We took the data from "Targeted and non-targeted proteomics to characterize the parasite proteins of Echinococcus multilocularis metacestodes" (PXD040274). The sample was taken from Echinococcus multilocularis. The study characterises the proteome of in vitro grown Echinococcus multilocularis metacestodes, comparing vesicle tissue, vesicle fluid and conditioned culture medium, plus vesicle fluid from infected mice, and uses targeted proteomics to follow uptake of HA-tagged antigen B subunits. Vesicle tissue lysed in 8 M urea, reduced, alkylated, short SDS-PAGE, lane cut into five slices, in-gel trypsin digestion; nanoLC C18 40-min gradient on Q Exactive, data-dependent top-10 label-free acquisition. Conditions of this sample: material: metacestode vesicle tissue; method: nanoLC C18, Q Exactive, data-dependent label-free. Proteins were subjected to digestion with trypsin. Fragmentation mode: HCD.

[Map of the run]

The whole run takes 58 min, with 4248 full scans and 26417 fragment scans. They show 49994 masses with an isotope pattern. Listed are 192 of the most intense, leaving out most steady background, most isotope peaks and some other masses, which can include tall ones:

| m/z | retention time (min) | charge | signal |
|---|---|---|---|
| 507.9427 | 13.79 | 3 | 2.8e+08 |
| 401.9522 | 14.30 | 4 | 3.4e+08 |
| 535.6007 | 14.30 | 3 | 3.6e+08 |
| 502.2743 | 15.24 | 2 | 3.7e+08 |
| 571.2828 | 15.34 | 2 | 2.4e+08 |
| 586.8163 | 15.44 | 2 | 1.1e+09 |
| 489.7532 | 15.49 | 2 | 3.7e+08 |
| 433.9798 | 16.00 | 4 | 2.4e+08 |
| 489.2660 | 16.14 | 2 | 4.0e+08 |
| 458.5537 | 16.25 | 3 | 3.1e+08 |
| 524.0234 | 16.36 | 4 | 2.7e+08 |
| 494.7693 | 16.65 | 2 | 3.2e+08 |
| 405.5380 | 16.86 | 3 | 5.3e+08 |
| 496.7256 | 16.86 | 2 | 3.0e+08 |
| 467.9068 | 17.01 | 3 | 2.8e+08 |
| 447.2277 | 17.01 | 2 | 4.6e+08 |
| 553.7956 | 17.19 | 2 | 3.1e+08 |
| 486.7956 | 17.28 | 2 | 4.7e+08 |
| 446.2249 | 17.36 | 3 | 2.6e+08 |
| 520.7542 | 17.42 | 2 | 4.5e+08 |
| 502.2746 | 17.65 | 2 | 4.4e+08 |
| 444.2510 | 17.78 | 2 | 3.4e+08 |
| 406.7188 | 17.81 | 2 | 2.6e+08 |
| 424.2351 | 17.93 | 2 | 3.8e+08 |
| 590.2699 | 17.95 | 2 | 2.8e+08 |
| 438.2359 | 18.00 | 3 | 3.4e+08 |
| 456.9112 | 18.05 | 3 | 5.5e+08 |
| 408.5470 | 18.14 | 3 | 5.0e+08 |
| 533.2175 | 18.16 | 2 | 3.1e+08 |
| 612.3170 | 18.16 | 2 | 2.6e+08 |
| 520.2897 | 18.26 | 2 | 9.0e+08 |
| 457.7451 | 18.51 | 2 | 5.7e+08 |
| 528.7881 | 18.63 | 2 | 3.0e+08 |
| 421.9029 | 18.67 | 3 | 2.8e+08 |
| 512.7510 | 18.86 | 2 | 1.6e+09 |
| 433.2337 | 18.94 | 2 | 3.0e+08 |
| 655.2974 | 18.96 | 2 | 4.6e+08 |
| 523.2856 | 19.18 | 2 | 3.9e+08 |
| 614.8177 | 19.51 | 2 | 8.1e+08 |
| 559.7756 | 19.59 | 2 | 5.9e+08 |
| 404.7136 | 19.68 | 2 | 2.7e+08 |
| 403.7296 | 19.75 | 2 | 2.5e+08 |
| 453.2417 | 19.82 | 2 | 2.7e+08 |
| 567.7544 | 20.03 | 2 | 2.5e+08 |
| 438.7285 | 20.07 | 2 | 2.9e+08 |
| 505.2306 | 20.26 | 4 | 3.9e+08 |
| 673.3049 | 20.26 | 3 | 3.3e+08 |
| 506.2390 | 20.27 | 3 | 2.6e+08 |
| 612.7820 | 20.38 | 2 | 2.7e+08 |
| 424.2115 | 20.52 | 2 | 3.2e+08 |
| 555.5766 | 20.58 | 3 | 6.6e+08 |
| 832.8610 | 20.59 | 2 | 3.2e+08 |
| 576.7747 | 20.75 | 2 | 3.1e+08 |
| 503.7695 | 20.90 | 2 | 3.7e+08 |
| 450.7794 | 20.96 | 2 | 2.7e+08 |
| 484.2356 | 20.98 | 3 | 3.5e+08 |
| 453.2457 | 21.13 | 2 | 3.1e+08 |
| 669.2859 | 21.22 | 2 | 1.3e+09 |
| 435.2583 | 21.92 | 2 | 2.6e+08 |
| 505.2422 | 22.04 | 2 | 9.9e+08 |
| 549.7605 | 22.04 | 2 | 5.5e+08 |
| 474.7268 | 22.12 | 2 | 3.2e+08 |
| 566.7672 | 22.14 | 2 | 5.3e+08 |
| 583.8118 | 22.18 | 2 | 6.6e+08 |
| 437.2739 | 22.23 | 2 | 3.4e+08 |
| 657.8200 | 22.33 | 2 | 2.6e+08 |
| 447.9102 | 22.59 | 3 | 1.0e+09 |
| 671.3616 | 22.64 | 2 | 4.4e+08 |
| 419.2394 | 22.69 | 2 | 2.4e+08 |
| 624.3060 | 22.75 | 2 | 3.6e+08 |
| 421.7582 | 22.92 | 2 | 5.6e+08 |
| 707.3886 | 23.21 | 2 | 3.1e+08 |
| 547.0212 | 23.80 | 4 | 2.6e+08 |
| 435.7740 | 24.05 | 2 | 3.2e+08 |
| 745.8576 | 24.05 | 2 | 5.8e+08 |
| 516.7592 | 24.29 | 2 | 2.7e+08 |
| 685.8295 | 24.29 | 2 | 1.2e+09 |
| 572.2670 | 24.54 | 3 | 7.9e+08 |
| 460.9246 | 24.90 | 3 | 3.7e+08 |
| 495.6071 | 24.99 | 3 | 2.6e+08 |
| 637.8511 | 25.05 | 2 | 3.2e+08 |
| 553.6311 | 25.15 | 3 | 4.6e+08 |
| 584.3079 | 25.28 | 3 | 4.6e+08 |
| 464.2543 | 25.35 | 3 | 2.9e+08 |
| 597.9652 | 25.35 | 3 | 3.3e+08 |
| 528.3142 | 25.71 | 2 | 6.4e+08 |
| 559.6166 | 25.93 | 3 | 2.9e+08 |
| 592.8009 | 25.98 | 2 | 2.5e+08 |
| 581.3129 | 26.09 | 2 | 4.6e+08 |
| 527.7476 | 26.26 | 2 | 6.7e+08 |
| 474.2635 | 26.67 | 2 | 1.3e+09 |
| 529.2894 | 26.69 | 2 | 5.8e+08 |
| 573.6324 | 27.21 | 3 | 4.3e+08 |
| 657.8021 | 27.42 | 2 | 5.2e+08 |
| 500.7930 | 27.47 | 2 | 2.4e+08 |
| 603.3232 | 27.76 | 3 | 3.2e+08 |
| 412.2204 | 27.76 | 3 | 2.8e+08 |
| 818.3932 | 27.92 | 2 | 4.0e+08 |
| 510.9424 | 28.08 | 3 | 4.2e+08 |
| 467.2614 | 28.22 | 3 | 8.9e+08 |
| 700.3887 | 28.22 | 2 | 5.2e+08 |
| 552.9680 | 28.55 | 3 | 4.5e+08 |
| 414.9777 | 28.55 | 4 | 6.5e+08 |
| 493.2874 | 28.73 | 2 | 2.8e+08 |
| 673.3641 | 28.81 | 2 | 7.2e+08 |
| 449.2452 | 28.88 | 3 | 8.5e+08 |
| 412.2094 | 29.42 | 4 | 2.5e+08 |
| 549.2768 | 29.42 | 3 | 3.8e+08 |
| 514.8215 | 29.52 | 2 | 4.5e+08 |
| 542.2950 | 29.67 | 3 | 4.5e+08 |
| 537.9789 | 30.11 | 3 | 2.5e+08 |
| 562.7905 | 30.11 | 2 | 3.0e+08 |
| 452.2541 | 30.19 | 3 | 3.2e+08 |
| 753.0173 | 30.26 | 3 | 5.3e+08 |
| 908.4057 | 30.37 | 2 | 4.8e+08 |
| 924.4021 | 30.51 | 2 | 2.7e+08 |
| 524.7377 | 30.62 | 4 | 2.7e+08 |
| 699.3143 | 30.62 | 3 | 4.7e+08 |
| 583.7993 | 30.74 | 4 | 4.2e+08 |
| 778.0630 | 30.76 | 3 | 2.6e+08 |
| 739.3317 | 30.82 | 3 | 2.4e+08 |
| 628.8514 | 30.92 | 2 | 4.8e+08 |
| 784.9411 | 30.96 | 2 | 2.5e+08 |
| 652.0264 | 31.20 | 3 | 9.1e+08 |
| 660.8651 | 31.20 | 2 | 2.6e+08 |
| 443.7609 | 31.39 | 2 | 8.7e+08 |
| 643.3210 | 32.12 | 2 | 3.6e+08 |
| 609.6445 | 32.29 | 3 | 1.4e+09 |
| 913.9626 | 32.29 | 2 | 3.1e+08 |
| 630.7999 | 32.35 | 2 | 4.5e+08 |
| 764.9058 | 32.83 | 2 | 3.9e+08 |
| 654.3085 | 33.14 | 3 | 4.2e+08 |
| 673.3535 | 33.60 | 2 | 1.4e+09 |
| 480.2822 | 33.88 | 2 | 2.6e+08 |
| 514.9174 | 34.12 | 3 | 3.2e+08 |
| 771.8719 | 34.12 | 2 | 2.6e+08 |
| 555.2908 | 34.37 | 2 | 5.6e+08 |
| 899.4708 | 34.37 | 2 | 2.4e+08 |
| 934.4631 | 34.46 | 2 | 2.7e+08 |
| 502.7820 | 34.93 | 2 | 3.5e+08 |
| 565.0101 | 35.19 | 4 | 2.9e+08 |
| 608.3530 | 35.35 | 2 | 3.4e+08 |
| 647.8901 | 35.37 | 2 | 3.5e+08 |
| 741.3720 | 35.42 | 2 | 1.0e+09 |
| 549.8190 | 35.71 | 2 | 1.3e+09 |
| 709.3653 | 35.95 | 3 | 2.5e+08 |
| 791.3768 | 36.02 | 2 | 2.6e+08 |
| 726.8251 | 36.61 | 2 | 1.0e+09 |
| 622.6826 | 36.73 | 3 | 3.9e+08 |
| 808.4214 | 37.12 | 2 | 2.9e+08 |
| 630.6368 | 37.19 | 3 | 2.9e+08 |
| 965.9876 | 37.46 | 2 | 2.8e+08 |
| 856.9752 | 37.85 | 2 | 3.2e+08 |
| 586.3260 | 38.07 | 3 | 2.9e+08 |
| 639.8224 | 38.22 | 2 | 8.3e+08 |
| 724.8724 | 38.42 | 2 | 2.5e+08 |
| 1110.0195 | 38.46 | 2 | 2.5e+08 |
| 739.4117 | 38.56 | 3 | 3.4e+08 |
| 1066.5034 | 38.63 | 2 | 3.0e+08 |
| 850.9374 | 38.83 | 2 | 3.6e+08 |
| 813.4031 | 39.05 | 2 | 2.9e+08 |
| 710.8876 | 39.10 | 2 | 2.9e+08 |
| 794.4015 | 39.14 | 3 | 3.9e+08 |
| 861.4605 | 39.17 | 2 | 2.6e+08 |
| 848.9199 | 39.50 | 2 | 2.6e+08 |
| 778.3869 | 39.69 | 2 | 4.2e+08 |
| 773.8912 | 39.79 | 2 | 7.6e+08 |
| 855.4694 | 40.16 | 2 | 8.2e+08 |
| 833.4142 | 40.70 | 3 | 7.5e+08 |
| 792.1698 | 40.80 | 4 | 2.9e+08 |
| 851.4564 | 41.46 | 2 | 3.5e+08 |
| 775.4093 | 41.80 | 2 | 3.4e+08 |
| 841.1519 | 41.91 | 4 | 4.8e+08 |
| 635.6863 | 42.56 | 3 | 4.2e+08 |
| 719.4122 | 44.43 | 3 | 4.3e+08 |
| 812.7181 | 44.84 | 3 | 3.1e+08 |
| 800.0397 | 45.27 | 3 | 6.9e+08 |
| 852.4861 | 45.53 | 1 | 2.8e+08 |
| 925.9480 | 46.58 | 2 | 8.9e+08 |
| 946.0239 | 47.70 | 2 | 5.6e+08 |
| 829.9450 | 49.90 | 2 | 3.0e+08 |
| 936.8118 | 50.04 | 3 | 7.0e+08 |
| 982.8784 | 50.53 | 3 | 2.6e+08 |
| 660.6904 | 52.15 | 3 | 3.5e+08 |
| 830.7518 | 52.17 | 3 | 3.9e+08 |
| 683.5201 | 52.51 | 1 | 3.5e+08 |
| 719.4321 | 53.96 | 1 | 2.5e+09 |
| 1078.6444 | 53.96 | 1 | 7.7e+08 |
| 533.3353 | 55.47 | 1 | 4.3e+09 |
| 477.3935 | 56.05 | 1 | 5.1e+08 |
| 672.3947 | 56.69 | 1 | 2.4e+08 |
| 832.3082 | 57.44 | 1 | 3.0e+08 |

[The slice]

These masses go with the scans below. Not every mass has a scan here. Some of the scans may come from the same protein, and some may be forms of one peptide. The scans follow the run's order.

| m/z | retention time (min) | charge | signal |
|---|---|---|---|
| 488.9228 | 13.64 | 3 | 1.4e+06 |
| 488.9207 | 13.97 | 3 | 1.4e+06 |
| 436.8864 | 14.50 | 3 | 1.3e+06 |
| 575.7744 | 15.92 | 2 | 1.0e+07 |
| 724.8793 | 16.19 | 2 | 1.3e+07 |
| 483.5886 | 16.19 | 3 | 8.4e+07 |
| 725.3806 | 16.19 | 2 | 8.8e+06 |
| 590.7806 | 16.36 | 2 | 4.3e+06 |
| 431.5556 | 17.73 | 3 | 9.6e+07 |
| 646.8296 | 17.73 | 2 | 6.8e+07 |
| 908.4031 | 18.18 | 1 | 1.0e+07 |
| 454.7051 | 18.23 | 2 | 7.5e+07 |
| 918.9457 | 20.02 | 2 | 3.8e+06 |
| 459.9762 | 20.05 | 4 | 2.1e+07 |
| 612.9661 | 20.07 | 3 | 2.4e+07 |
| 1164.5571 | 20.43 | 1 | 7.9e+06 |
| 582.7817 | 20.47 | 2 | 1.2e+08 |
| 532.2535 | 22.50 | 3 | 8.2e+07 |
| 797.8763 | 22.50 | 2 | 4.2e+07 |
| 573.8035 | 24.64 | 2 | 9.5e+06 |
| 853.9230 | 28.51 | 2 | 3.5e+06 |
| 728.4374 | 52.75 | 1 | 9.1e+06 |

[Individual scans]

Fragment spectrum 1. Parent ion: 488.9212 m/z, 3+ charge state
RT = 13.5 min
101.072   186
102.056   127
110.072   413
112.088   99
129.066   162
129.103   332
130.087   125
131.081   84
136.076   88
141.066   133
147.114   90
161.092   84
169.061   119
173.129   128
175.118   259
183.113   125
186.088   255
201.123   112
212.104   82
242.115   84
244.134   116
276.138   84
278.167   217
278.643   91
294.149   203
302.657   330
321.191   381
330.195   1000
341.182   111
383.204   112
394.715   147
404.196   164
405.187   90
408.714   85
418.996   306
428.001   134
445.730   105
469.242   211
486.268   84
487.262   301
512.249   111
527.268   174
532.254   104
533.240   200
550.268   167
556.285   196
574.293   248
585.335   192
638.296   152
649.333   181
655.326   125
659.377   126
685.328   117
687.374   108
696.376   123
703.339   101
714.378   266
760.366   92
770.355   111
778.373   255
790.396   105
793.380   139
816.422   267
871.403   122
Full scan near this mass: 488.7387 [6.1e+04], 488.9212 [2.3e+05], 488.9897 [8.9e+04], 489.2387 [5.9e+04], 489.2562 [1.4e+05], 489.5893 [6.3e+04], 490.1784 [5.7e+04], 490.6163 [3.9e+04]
Top hit: RKSDSIEVQQM[Oxidation]K
Certainty: 99%
Other candidates: none
Peak labels: {"129.103": "y1-H2O", "487.262": "b4", "816.422": "b7", "714.378": "y6-CH4SO", "778.373": "y6", "574.293": "b5", "294.149": "y2", "533.240": "y4-NH3", "556.285": "b5-H2O", "585.335": "y5-CH4SO", "101.072": "immonium Q", "649.333": "y5", "550.268": "y4", "404.196": "y3-H2O", "102.056": "immonium E", "130.087": "y1-NH3", "244.134": "b4^2", "687.374": "b6", "532.254": "y4-H2O", "112.088": "immonium R-NH3", "760.366": "y6-H2O", "278.643": "b5-H2O^2", "147.114": "y1", "405.187": "y3-NH3", "408.714": "b7^2", "486.268": "y4-CH4SO", "276.138": "y2-H2O"}
Likely interfering peptide: GQTSPRPGAASATDQSQHR (4+, m/z 488.74): y1 175.118, b2 186.088, y4 527.268, y5 655.326, y6 770.355, y7 871.403

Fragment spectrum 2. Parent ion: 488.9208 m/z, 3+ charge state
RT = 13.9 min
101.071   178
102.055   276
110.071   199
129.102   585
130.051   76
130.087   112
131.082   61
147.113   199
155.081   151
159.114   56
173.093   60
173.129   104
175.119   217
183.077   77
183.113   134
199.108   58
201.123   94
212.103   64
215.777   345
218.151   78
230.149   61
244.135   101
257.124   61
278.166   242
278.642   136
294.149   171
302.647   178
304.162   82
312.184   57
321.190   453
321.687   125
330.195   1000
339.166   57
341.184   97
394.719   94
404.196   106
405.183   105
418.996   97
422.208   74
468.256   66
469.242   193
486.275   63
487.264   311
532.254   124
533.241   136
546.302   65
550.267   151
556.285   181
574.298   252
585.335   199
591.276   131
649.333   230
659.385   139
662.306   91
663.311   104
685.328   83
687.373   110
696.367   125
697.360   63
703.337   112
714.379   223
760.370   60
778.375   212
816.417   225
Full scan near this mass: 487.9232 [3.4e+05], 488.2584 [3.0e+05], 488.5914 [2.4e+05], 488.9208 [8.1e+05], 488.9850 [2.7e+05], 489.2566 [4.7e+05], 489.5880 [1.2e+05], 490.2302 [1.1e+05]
The same precursor as scan 1 and at about the same time. The peaks in common include that scan's b5, b6, b7, y1, y2, y4, y5 and y6.
Top hit: RKSDSIEVQQM[Oxidation]K
Certainty: 99%
Other candidates: none
Peak labels: {"129.102": "y1-H2O", "487.264": "b4", "102.055": "immonium E", "574.298": "b5", "649.333": "y5", "816.417": "b7", "714.379": "y6-CH4SO", "778.375": "y6", "585.335": "y5-CH4SO", "147.113": "y1", "556.285": "b5-H2O", "101.071": "immonium Q", "294.149": "y2", "550.267": "y4", "659.385": "a6", "278.642": "b5-H2O^2", "533.241": "y4-NH3", "532.254": "y4-H2O", "130.087": "y1-NH3", "687.373": "b6", "404.196": "y3-H2O", "405.183": "y3-NH3", "244.135": "b4^2", "422.208": "y3", "546.302": "a5", "230.149": "y2-CH4SO", "760.370": "y6-H2O"}

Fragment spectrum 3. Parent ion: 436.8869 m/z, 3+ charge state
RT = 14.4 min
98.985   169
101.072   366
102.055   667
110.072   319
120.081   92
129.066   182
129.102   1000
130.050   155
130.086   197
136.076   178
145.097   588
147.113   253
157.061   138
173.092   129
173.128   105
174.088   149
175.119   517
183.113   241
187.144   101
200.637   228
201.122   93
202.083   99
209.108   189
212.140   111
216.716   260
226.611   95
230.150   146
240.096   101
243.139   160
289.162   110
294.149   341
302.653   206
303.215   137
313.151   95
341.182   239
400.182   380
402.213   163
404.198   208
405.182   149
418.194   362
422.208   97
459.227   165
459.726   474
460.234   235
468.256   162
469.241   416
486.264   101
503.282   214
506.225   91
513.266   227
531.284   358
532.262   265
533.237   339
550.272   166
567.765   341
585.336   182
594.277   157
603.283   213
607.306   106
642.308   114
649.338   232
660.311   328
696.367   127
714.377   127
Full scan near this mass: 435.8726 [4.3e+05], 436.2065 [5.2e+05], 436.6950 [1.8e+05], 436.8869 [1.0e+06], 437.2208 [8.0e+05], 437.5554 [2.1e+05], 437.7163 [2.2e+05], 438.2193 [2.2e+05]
Against scan 2, this peptide measures about 156.10 Da lighter. Shared peaks include that scan's y1, y2, y3, y4 and y5. Moved by the same mass: scan 2's b5 to 418.194 (b4 here), b6 to 531.284 (b5 here).
Top hit: KSDSIEVQQM[Oxidation]K
Certainty: 99%
Other candidates: none
Peak labels: {"129.102": "y1-H2O", "102.055": "immonium E", "400.182": "b4-H2O", "101.072": "immonium Q", "418.194": "b4", "531.284": "b5", "294.149": "y2", "533.237": "y4-NH3", "147.113": "y1", "649.338": "y5", "513.266": "b5-H2O", "503.282": "a5", "404.198": "y3-H2O", "130.086": "y1-NH3", "585.336": "y5-CH4SO", "550.272": "y4", "405.182": "y3-NH3", "230.150": "y2-CH4SO", "714.377": "y6-CH4SO", "642.308": "b6-H2O", "422.208": "y3", "313.151": "b3-H2O"}

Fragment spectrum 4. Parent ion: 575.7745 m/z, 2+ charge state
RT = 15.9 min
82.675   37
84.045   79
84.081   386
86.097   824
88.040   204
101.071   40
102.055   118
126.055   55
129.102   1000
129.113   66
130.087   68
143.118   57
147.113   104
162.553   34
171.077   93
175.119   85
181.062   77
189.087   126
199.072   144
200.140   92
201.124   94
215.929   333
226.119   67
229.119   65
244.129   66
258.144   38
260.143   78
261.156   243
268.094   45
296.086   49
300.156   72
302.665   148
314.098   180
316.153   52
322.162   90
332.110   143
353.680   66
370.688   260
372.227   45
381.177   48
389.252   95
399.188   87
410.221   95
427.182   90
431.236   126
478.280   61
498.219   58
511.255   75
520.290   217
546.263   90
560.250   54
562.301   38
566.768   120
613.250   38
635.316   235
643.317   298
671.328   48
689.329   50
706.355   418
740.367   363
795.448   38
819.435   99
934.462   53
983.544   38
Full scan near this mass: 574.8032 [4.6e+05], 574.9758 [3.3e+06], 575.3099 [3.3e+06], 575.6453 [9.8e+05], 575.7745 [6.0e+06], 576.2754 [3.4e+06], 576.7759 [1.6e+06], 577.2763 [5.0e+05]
Top hit: ESDLADMKNK
Certainty: 99%
Other candidates: none
Peak labels: {"129.102": "y1-H2O", "86.097": "immonium L/I", "706.355": "y6", "84.081": "immonium K-NH3", "261.156": "y2", "635.316": "y5", "520.290": "y4", "88.040": "immonium D", "314.098": "b3-H2O", "199.072": "b2-H2O", "332.110": "b3", "189.087": "a2", "566.768": "precursor-H2O^2", "102.055": "a1", "147.113": "y1", "819.435": "y7", "410.221": "y7^2", "389.252": "y3", "201.124": "int(DL-CO)", "427.182": "b4-H2O", "84.045": "immonium E-H2O", "260.143": "int(MK)", "511.255": "y9^2", "300.156": "int(DLA)", "130.087": "y1-NH3", "353.680": "y6^2", "244.129": "y2-NH3", "229.119": "int(DL)", "498.219": "b5-H2O", "934.462": "y8", "689.329": "y6-NH3", "372.227": "y3-NH3", "613.250": "b6-H2O"}
Likely interfering peptide: AKIQDKEGIPPDQQR (3+, m/z 574.97): y1 175.119, b2 200.140, y3 431.236, y4 546.263, y5 643.317, y6 740.367

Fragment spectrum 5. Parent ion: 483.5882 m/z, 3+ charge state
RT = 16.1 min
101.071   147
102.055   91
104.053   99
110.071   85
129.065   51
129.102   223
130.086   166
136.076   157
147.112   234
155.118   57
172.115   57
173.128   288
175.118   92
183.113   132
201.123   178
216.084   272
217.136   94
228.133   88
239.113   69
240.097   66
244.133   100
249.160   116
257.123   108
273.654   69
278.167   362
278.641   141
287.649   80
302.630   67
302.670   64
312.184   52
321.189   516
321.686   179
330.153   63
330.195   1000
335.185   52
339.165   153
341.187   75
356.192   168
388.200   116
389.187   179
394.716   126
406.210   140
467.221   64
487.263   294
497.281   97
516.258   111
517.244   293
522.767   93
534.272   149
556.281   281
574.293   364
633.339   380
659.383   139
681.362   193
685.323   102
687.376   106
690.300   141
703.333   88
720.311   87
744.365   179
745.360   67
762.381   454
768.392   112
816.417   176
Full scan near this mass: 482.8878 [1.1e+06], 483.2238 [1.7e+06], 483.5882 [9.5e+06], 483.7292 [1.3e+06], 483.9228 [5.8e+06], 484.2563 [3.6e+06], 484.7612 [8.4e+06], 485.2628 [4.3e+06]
Against scan 2, this peptide measures about 16.00 Da lighter. The peaks in common include scan 2's b4, b4^2, b5, b6, b7 and y1. Shifted by that mass: scan 2's y3 to 406.210, y4 to 534.272, y5 to 633.339, y6 to 762.381.
Top hit: RKSDSIEVQQMK
Certainty: 99%
Other candidates: none
Peak labels: {"762.381": "y6", "633.339": "y5", "574.293": "b5", "487.263": "b4", "517.244": "y4-NH3", "556.281": "b5-H2O", "147.112": "y1", "129.102": "y1-H2O", "389.187": "y3-NH3", "744.365": "y6-H2O", "816.417": "b7", "356.192": "int(VQQ)", "130.086": "y1-NH3", "534.272": "y4", "101.071": "immonium Q", "278.641": "b5-H2O^2", "406.210": "y3", "659.383": "a6", "388.200": "y3-H2O", "516.258": "y4-H2O", "687.376": "b6", "244.133": "b4^2", "104.053": "immonium M", "102.055": "immonium E", "287.649": "b5^2", "745.360": "y6-NH3", "335.185": "b6-H2O^2"}

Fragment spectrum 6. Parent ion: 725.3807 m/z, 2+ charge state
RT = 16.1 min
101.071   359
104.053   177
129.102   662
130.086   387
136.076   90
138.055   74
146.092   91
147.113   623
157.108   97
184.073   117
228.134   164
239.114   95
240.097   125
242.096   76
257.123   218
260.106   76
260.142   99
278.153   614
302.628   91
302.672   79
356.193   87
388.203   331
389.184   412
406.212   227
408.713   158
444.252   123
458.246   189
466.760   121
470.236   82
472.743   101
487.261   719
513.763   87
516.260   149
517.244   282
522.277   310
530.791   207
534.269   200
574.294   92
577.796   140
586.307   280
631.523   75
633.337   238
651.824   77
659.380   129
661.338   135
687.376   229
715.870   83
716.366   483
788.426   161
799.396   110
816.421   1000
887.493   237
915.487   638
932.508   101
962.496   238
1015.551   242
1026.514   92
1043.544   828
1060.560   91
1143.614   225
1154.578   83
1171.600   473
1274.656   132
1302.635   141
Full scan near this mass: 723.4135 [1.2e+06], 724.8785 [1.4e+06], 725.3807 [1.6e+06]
Top hit: RKSDSIEVQQMK selected as M+1
Certainty: 99%
Other candidates: none
Peak labels: {"816.421": "b7", "1043.544": "b9", "487.261": "b4", "129.102": "y1-H2O", "915.487": "b8", "147.113": "y1", "278.153": "y2", "716.366": "precursor-NH3^2", "1171.600": "b10", "389.184": "y3-NH3", "130.086": "y1-NH3", "101.071": "immonium Q", "388.203": "y3-H2O", "522.277": "b9^2", "517.244": "y4-NH3", "586.307": "b10^2", "1015.551": "a9", "633.337": "y5", "962.496": "y8", "887.493": "a8", "687.376": "b6", "406.212": "y3", "1143.614": "a10", "257.123": "int(QQ)", "534.269": "y4", "458.246": "b8^2", "104.053": "immonium M", "228.134": "int(VQ)", "788.426": "a7", "408.713": "b7^2", "516.260": "y4-H2O", "1302.635": "b11", "577.796": "b10-NH3^2", "1274.656": "a11", "659.380": "a6", "799.396": "b7-NH3", "472.743": "y8-H2O^2", "260.142": "y2-H2O", "574.294": "b5", "1026.514": "b9-NH3", "356.193": "int(VQQ)", "513.763": "b9-NH3^2", "715.870": "precursor-H2O^2", "1154.578": "b10-NH3", "470.236": "b4-NH3", "651.824": "b11^2", "260.106": "int(QM)"}

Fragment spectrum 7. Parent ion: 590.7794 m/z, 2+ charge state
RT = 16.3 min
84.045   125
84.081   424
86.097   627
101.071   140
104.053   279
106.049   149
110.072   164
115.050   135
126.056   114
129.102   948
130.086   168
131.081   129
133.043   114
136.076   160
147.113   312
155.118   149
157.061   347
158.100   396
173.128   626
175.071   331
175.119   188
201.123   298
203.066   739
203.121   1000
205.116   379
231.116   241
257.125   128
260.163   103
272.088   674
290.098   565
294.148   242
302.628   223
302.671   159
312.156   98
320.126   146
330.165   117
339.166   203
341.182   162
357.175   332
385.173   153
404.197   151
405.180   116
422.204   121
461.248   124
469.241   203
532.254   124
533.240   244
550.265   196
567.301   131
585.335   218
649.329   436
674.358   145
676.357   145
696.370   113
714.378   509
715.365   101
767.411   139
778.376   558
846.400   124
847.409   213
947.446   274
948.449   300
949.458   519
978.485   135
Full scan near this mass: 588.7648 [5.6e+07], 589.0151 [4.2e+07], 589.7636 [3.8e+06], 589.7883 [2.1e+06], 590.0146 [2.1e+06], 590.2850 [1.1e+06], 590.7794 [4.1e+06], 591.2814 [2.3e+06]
Against scan 3, the neutral mass is about 128.09 Da lighter. Shared peaks include scan 3's y1, y2, y3, y4 and y5. Shifted by that mass: scan 3's b4 to 290.098 (b3 here).
Top hit: SDSIEVQQM[Oxidation]K
Certainty: 99%
Other candidates: none
Peak labels: {"129.102": "y1-H2O", "203.066": "b2", "272.088": "b3-H2O", "86.097": "immonium L/I", "290.098": "b3", "778.376": "y6", "714.378": "y6-CH4SO", "649.329": "y5", "84.081": "immonium K-NH3", "357.175": "int(EVQ)", "175.071": "a2", "147.113": "y1", "104.053": "immonium M", "533.240": "y4-NH3", "294.148": "y2", "585.335": "y5-CH4SO", "339.166": "int(EVQ-H2O)", "550.265": "y4", "130.086": "y1-NH3", "385.173": "b4-H2O", "404.197": "y3-H2O", "101.071": "immonium Q", "978.485": "y8", "84.045": "immonium E-H2O", "532.254": "y4-H2O", "422.204": "y3", "330.165": "int(SIE)", "405.180": "y3-NH3", "312.156": "int(SIE-H2O)"}
Likely interfering peptide: MVTGDNVNTAR (2+, m/z 589.29): y1 175.119, b2 231.116, y4 461.248, y6 674.358, y8 846.400, y9 947.446

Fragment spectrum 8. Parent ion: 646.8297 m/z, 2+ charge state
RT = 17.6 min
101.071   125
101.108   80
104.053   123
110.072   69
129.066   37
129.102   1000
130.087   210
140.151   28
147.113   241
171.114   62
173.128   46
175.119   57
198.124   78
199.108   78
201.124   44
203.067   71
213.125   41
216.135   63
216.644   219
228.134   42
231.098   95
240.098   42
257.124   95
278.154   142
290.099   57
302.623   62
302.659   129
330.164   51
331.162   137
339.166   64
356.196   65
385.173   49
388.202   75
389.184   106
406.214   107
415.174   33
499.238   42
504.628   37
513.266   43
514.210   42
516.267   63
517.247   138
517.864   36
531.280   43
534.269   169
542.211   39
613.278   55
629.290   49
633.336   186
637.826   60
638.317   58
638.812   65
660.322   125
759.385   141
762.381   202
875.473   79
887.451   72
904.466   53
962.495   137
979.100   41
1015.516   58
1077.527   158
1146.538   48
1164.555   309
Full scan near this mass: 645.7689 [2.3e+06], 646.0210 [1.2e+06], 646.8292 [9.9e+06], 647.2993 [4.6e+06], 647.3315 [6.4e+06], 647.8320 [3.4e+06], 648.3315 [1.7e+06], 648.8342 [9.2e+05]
Compared with scan 3, this peptide measures about 15.99 Da lighter. The peaks in common include that scan's b5 and y1. Moved by the same mass: that scan's y2 to 278.154, y3 to 406.214, y4 to 534.269, y5 to 633.336.
Top hit: KSDSIEVQQMK
Certainty: 99%
Other candidates: none
Peak labels: {"129.102": "y1-H2O", "1164.555": "y10", "147.113": "y1", "130.087": "y1-NH3", "762.381": "y6", "633.336": "y5", "534.269": "y4", "1077.527": "y9", "278.154": "y2", "759.385": "b7", "517.247": "y4-NH3", "962.495": "y8", "331.162": "b3", "660.322": "b6", "101.071": "immonium Q", "104.053": "immonium M", "406.214": "y3", "389.184": "y3-NH3", "257.124": "int(QQ)", "101.108": "a1", "875.473": "y7", "198.124": "b2-H2O", "199.108": "b2-NH3", "388.202": "y3-H2O", "887.451": "b8", "203.067": "int(SD)", "356.196": "int(VQQ)", "216.135": "b2", "637.826": "precursor-H2O^2", "1015.516": "b9", "638.317": "precursor-NH3^2", "290.099": "int(SDS)", "330.164": "int(SIE)", "1146.538": "b10", "173.128": "int(SI-CO)", "201.124": "int(SI)", "513.266": "b5-H2O", "531.280": "b5", "228.134": "int(VQ)"}

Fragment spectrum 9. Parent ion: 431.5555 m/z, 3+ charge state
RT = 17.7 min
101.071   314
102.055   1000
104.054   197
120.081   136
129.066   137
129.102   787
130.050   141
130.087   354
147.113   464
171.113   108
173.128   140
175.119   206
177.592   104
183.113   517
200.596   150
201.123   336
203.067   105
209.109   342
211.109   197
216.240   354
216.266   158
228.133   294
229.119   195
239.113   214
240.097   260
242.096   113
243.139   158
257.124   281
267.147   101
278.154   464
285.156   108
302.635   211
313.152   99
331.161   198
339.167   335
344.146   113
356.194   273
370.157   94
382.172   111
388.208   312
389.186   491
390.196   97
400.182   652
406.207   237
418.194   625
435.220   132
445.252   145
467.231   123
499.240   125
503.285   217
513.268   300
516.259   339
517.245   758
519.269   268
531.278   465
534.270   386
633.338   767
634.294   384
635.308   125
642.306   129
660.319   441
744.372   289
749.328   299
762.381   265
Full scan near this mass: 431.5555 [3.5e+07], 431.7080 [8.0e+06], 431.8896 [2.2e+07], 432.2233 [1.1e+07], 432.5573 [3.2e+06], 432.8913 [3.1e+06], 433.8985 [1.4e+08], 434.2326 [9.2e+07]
Same neutral mass as scan 8, at another charge and at about the same time. The peaks in common include scan 8's b5, b6, y1, y2, y3, y4, y5 and y6.
Top hit: KSDSIEVQQMK
Certainty: 99%
Other candidates: none
Peak labels: {"102.055": "immonium E", "129.102": "y1-H2O", "633.338": "y5", "517.245": "y4-NH3", "400.182": "b4-H2O", "418.194": "b4", "183.113": "int(SI-H2O)", "389.186": "y3-NH3", "531.278": "b5", "278.154": "y2", "147.113": "y1", "660.319": "b6", "534.270": "y4", "130.087": "y1-NH3", "516.259": "y4-H2O", "201.123": "int(SI)", "101.071": "immonium Q", "513.268": "b5-H2O", "228.133": "int(VQ)", "744.372": "y6-H2O", "257.124": "int(QQ)", "356.194": "int(VQQ)", "762.381": "y6", "406.207": "y3", "503.285": "a5", "331.161": "b3", "104.054": "immonium M", "200.596": "b4-H2O^2", "173.128": "int(SI-CO)", "435.220": "b8-H2O^2", "642.306": "b6-H2O", "203.067": "int(SD)", "313.152": "b3-H2O", "390.196": "a4"}
Likely interfering peptide: LDDIAC[Carbamidomethyl]R (2+, m/z 431.71): y1 175.119, b2 229.119, b3 344.146, y4 519.269, y5 634.294, y6 749.328

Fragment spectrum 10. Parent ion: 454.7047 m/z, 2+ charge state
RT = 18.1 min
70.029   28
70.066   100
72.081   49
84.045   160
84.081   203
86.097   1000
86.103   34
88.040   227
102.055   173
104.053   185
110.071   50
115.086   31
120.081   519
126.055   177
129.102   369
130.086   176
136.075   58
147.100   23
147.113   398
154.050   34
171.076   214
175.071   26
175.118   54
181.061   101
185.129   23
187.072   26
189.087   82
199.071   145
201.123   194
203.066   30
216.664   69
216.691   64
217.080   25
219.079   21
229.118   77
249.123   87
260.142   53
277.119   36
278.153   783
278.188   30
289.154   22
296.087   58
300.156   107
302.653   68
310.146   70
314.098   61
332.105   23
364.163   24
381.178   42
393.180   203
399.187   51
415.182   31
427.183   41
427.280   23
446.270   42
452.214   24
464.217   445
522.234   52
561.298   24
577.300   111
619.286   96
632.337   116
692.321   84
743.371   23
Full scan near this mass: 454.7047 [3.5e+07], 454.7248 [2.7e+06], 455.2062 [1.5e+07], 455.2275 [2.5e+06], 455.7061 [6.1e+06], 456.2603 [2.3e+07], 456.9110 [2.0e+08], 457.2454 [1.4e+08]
Compared with scan 4, this peptide measures about 242.14 Da lighter. The peaks in common include scan 4's b3 and y1. Shifted by that mass, divided by the ion's charge: that scan's y4 to 278.153 (y2 here), y5 to 393.180 (y3 here), y6 to 464.217 (y4 here), y7 to 577.300 (y5 here), y7^2 to 289.154 (y5^2 here).
Top hit: ESDLADMK
Certainty: 99%
Other candidates: none
Peak labels: {"86.097": "immonium L/I", "278.153": "y2", "464.217": "y4", "147.113": "y1", "129.102": "y1-H2O", "88.040": "immonium D", "84.081": "immonium K-NH3", "393.180": "y3", "201.123": "int(DL-CO)", "104.053": "immonium M", "130.086": "y1-NH3", "102.055": "a1", "84.045": "immonium E-H2O", "199.071": "b2-H2O", "577.300": "y5", "300.156": "int(DLA)", "692.321": "y6", "189.087": "a2", "229.118": "int(DL)", "314.098": "b3-H2O", "260.142": "y2-H2O", "381.178": "y7-H2O^2", "427.183": "b4-H2O", "415.182": "int(DLAD)", "203.066": "int(SD)", "187.072": "int(AD)", "175.071": "int(SD-CO)", "217.080": "b2", "332.105": "b3", "185.129": "int(LA)", "289.154": "y5^2"}

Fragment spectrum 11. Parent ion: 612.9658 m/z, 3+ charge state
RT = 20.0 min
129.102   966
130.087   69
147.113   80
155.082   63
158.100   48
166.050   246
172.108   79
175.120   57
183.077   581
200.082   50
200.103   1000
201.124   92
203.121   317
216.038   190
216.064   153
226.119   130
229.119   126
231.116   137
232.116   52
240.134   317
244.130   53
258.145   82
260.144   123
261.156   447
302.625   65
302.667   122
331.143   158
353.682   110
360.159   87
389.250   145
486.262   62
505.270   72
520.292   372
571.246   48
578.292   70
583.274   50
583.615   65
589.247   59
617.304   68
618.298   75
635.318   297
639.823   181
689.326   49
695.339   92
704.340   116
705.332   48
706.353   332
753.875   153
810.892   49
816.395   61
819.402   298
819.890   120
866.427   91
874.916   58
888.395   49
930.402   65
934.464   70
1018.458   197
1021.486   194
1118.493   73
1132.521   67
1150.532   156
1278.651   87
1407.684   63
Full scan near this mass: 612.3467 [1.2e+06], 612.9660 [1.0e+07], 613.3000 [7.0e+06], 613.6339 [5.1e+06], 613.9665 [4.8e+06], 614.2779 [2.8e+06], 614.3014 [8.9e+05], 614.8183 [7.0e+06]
Against scan 4, the neutral mass is about 686.34 Da heavier. Shared peaks include scan 4's y1, y2, y3, y4, y5, y6, y6^2 and y8. Moved by the same mass: scan 4's b3 to 1018.458 (b9 here).
Top hit: AQMVEKESDLADMKNK
Certainty: 99%
Other candidates: none
Peak labels: {"200.103": "b2", "129.102": "y1-H2O", "183.077": "b2-NH3", "261.156": "y2", "520.292": "y4", "706.353": "y6", "240.134": "int(EK-H2O)", "203.121": "int(MV-CO)", "819.402": "y14^2", "635.318": "y5", "1018.458": "b9", "1021.486": "y9", "639.823": "y11^2", "331.143": "b3", "1150.532": "y10", "753.875": "y13^2", "389.250": "y3", "231.116": "int(MV)", "229.119": "int(VE)", "260.144": "int(MK)", "704.340": "y12^2", "353.682": "y6^2", "695.339": "y12-H2O^2", "201.124": "int(VE-CO)", "360.159": "int(MVE)", "1278.651": "y11", "258.145": "int(EK)", "147.113": "y1", "172.108": "a2", "618.298": "y5-NH3", "934.464": "y8", "130.087": "y1-NH3", "617.304": "y5-H2O", "1132.521": "y10-H2O", "1407.684": "y12", "816.395": "b7", "874.916": "y15-NH3^2", "244.130": "y2-NH3", "689.326": "y6-NH3", "810.892": "y14-NH3^2"}

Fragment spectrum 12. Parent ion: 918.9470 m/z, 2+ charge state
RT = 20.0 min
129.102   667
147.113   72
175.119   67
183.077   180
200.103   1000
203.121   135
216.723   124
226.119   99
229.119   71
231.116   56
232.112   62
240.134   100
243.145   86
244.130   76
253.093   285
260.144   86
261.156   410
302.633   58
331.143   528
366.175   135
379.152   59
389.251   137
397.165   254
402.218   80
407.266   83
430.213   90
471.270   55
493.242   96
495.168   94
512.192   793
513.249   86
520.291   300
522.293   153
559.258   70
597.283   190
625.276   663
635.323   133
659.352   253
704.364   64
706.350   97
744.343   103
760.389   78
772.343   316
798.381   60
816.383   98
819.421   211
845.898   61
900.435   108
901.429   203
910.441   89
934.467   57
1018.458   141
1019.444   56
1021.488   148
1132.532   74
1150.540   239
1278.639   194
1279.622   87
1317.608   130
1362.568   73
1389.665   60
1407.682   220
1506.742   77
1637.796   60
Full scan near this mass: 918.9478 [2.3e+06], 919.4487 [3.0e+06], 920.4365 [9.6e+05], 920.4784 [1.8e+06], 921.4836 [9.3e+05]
The same neutral mass as scan 11, in a different charge state and at about the same time. The peaks in common include scan 11's y4, y5, y6, y8, y9, y10, y11 and y12.
Top hit: AQMVEKESDLADMKNK
Certainty: 99%
Other candidates: none
Peak labels: {"200.103": "b2", "129.102": "y1-H2O", "331.143": "b3", "261.156": "y2", "520.291": "y4", "1150.540": "y10", "1407.682": "y12", "1278.639": "y11", "183.077": "b2-NH3", "1021.488": "y9", "1018.458": "b9", "389.251": "y3", "203.121": "int(MV-CO)", "635.323": "y5", "1317.608": "b12", "816.383": "b7", "706.350": "y6", "430.213": "b4", "910.441": "precursor-NH3^2", "260.144": "int(MK)", "243.145": "y2-H2O", "402.218": "a4", "1506.742": "y13", "244.130": "y2-NH3", "1132.532": "y10-H2O", "147.113": "y1", "229.119": "int(VE)", "559.258": "b5", "845.898": "b15^2", "1637.796": "y14", "1389.665": "y12-H2O", "798.381": "b7-H2O", "934.467": "y8", "231.116": "int(MV)"}

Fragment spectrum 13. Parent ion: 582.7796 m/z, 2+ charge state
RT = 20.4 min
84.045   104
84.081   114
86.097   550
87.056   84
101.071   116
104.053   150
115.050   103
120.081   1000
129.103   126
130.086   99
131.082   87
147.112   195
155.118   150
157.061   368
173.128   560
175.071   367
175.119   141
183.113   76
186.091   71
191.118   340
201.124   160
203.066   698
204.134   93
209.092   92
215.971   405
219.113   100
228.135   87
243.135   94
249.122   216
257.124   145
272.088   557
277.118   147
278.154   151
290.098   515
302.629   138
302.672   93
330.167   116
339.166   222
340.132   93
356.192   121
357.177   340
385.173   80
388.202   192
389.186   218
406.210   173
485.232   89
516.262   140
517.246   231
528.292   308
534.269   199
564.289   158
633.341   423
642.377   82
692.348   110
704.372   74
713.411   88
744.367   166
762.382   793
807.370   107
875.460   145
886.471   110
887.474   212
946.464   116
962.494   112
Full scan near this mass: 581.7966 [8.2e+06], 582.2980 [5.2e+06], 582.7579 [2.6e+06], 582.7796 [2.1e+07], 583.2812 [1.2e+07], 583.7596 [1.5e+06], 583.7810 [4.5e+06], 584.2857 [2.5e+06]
Against scan 7, the neutral mass is about 16.00 Da lighter. Shared peaks include scan 7's b2, b3 and y1. Shifted by that mass: that scan's y2 to 278.154, y3 to 406.210, y4 to 534.269, y5 to 633.341, y6 to 762.382.
Top hit: SDSIEVQQMK
Certainty: 99%
Other candidates: none
Peak labels: {"762.382": "y6", "203.066": "b2", "173.128": "int(SI-CO)", "272.088": "b3-H2O", "86.097": "immonium L/I", "290.098": "b3", "633.341": "y5", "175.071": "a2", "357.177": "int(EVQ)", "517.246": "y4-NH3", "339.166": "int(EVQ-H2O)", "389.186": "y3-NH3", "534.269": "y4", "147.112": "y1", "388.202": "y3-H2O", "406.210": "y3", "744.367": "y6-H2O", "201.124": "int(SI)", "278.154": "y2", "104.053": "immonium M", "257.124": "int(QQ)", "875.460": "y7", "516.262": "y4-H2O", "129.103": "y1-H2O", "356.192": "int(VQQ)", "330.167": "int(SIE)", "101.071": "immonium Q", "84.081": "immonium K-NH3", "962.494": "y8", "84.045": "immonium E-H2O", "130.086": "y1-NH3", "243.135": "int(IE)", "485.232": "int(EVQQ)", "228.135": "int(VQ)", "385.173": "b4-H2O", "183.113": "int(SI-H2O)"}

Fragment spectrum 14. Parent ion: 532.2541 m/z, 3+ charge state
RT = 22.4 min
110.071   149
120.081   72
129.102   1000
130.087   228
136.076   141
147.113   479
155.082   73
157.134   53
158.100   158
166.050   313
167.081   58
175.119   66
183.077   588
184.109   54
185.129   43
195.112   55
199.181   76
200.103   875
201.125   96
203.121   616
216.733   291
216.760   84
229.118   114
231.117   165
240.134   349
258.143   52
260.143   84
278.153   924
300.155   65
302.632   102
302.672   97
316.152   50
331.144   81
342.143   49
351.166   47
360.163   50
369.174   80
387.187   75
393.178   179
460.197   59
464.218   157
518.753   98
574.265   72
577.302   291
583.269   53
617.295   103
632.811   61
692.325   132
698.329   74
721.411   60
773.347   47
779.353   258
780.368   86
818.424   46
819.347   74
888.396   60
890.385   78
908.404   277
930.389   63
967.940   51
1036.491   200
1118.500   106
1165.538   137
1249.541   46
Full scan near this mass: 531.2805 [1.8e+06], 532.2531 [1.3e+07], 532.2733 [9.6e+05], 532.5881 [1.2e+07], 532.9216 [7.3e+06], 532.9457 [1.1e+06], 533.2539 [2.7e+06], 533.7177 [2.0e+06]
Against scan 11, the neutral mass is about 242.14 Da lighter. Recurring here: scan 11's b2, b3 and y1. Shifted by that mass: that scan's y4 to 278.153 (y2 here), y5 to 393.178 (y3 here), y6 to 464.218 (y4 here), y8 to 692.325 (y6 here), y9 to 779.353 (y7 here).
Top hit: AQMVEKESDLADMK
Certainty: 99%
Other candidates: none
Peak labels: {"129.102": "y1-H2O", "278.153": "y2", "200.103": "b2", "203.121": "int(MV-CO)", "183.077": "b2-NH3", "147.113": "y1", "240.134": "int(EK-H2O)", "577.302": "y5", "908.404": "y8", "779.353": "y7", "130.087": "y1-NH3", "1036.491": "y9", "393.178": "y3", "231.117": "int(MV)", "464.218": "y4", "1165.538": "y10", "692.325": "y6", "229.118": "int(VE)", "518.753": "y9^2", "201.125": "int(VE-CO)", "260.143": "y2-H2O", "331.144": "b3", "369.174": "int(EKE-H2O)", "890.385": "y8-H2O", "387.187": "int(EKE)", "698.329": "y12^2", "574.265": "y10-H2O^2", "300.155": "int(DLA)", "632.811": "y11^2", "583.269": "y10^2", "157.134": "int(LA-CO)", "258.143": "int(EK)", "316.152": "int(SDL)", "185.129": "int(LA)"}

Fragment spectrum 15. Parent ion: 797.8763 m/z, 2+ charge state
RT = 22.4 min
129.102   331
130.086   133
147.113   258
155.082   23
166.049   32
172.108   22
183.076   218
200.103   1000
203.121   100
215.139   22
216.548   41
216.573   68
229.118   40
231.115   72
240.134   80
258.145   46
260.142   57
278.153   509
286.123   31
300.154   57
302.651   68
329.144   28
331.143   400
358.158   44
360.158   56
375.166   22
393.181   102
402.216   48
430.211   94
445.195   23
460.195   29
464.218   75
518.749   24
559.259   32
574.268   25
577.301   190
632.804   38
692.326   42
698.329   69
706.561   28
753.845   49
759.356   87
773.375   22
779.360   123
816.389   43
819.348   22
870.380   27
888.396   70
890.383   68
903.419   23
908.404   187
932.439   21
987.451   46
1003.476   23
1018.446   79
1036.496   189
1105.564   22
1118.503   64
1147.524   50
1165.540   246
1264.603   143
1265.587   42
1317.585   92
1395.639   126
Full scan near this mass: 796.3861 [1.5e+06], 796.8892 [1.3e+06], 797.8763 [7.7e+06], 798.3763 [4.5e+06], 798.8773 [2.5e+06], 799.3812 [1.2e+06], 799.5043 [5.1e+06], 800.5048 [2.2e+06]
The same neutral mass as scan 14, in a different charge state and at about the same time. The peaks in common include scan 14's y6, y7, y8, y9, y9^2, y10, y11^2 and y12^2.
Top hit: AQMVEKESDLADMK
Certainty: 99%
Other candidates: none
Peak labels: {"200.103": "b2", "278.153": "y2", "331.143": "b3", "129.102": "y1-H2O", "147.113": "y1", "1165.540": "y10", "183.076": "b2-NH3", "577.301": "y5", "1036.496": "y9", "908.404": "y8", "1264.603": "y11", "130.086": "y1-NH3", "1395.639": "y12", "779.360": "y7", "393.181": "y3", "203.121": "int(MV-CO)", "430.211": "b4", "1317.585": "b12", "240.134": "int(EK-H2O)", "1018.446": "b9", "464.218": "y4", "231.115": "int(MV)", "698.329": "y12^2", "890.383": "y8-H2O", "300.154": "int(DLA)", "260.142": "y2-H2O", "360.158": "int(MVE)", "1147.524": "y10-H2O", "753.845": "y13-NH3^2", "402.216": "a4", "258.145": "int(EK)", "816.389": "b7", "692.326": "y6", "229.118": "int(VE)", "632.804": "y11^2", "559.259": "b5", "574.268": "y10-H2O^2", "518.749": "y9^2", "903.419": "b8", "445.195": "int(ESDL)", "172.108": "a2", "375.166": "y3-H2O"}

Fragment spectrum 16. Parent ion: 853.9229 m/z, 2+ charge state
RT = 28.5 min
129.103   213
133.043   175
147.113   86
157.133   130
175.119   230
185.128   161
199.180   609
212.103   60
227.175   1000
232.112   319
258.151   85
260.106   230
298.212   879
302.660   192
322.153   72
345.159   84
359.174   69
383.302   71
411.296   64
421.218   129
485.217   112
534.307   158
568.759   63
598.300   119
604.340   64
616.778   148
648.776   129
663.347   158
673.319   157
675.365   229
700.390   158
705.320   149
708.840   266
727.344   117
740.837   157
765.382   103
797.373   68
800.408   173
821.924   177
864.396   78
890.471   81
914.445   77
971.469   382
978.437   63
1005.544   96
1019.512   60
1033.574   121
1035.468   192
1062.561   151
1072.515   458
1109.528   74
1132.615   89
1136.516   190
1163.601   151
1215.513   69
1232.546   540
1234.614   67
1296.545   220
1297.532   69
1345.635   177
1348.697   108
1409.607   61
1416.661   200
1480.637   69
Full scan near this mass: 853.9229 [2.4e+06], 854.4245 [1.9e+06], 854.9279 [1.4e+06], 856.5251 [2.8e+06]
Top hit: ILALC[Carbamidomethyl]TGNHELYM[Oxidation]R
Certainty: 99%
Other candidates: none
Peak labels: {"227.175": "b2", "298.212": "b3", "199.180": "a2", "1232.546": "y10-CH4SO", "1072.515": "y9-CH4SO", "971.469": "y8-CH4SO", "708.840": "y12-CH4SO^2", "175.119": "y1", "1296.545": "y10", "1416.661": "y12-CH4SO", "1035.468": "y8", "1136.516": "y9", "821.924": "precursor-CH4SO^2", "1345.635": "y11-CH4SO", "133.043": "immonium C(cam)", "800.408": "y6-CH4SO", "185.128": "int(LA)", "663.347": "y5-CH4SO", "740.837": "y12^2", "673.319": "y11-CH4SO^2", "705.320": "y11^2", "616.778": "y10-CH4SO^2", "157.133": "int(LA-CO)", "648.776": "y10^2", "421.218": "y3-CH4SO", "598.300": "y4", "727.344": "y5", "485.217": "y3", "765.382": "y13-CH4SO^2", "345.159": "int(ALC[Carbamidomethyl])", "864.396": "y6", "914.445": "y7-CH4SO", "1109.528": "b10", "322.153": "y2", "383.302": "a4", "797.373": "y13^2", "411.296": "b4", "568.759": "y9^2", "978.437": "y7"}

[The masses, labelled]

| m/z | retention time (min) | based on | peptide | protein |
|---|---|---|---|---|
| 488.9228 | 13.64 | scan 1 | RKSDSIEVQQM[Oxidation]K | elp |
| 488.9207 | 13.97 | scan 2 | RKSDSIEVQQM[Oxidation]K | elp |
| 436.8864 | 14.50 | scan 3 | KSDSIEVQQM[Oxidation]K | elp |
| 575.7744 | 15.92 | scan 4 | ESDLADMKNK | elp |
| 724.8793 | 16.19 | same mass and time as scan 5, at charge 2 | RKSDSIEVQQMK | elp |
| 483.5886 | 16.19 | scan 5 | RKSDSIEVQQMK | elp |
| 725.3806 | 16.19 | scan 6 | RKSDSIEVQQMK selected as M+1 | elp |
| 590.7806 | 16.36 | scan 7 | SDSIEVQQM[Oxidation]K | elp |
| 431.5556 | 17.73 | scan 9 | KSDSIEVQQMK | elp |
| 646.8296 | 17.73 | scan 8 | KSDSIEVQQMK | elp |
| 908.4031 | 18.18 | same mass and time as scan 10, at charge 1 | ESDLADMK | elp |
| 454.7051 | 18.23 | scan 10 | ESDLADMK | elp |
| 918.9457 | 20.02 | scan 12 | AQMVEKESDLADMKNK | elp |
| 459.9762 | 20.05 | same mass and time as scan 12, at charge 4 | AQMVEKESDLADMKNK | elp |
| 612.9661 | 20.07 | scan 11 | AQMVEKESDLADMKNK | elp |
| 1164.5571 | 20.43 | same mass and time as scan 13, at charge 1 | SDSIEVQQMK | elp |
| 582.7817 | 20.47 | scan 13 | SDSIEVQQMK | elp |
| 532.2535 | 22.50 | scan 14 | AQMVEKESDLADMK | elp |
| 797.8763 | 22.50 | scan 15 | AQMVEKESDLADMK | elp |
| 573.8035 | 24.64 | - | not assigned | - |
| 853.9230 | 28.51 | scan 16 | ILALC[Carbamidomethyl]TGNHELYM[Oxidation]R | elp |
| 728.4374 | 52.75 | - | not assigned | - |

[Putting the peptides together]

- Scans 1, 2, 3, 4, 5, 6, 7, 8, 9, 10, 11, 12, 13, 14, 15 and 16: 8 peptides of Antigen II/3 (elp, Q05768). These scans cover residues 282-295, 297-308 and 344-359 of its 559 residues.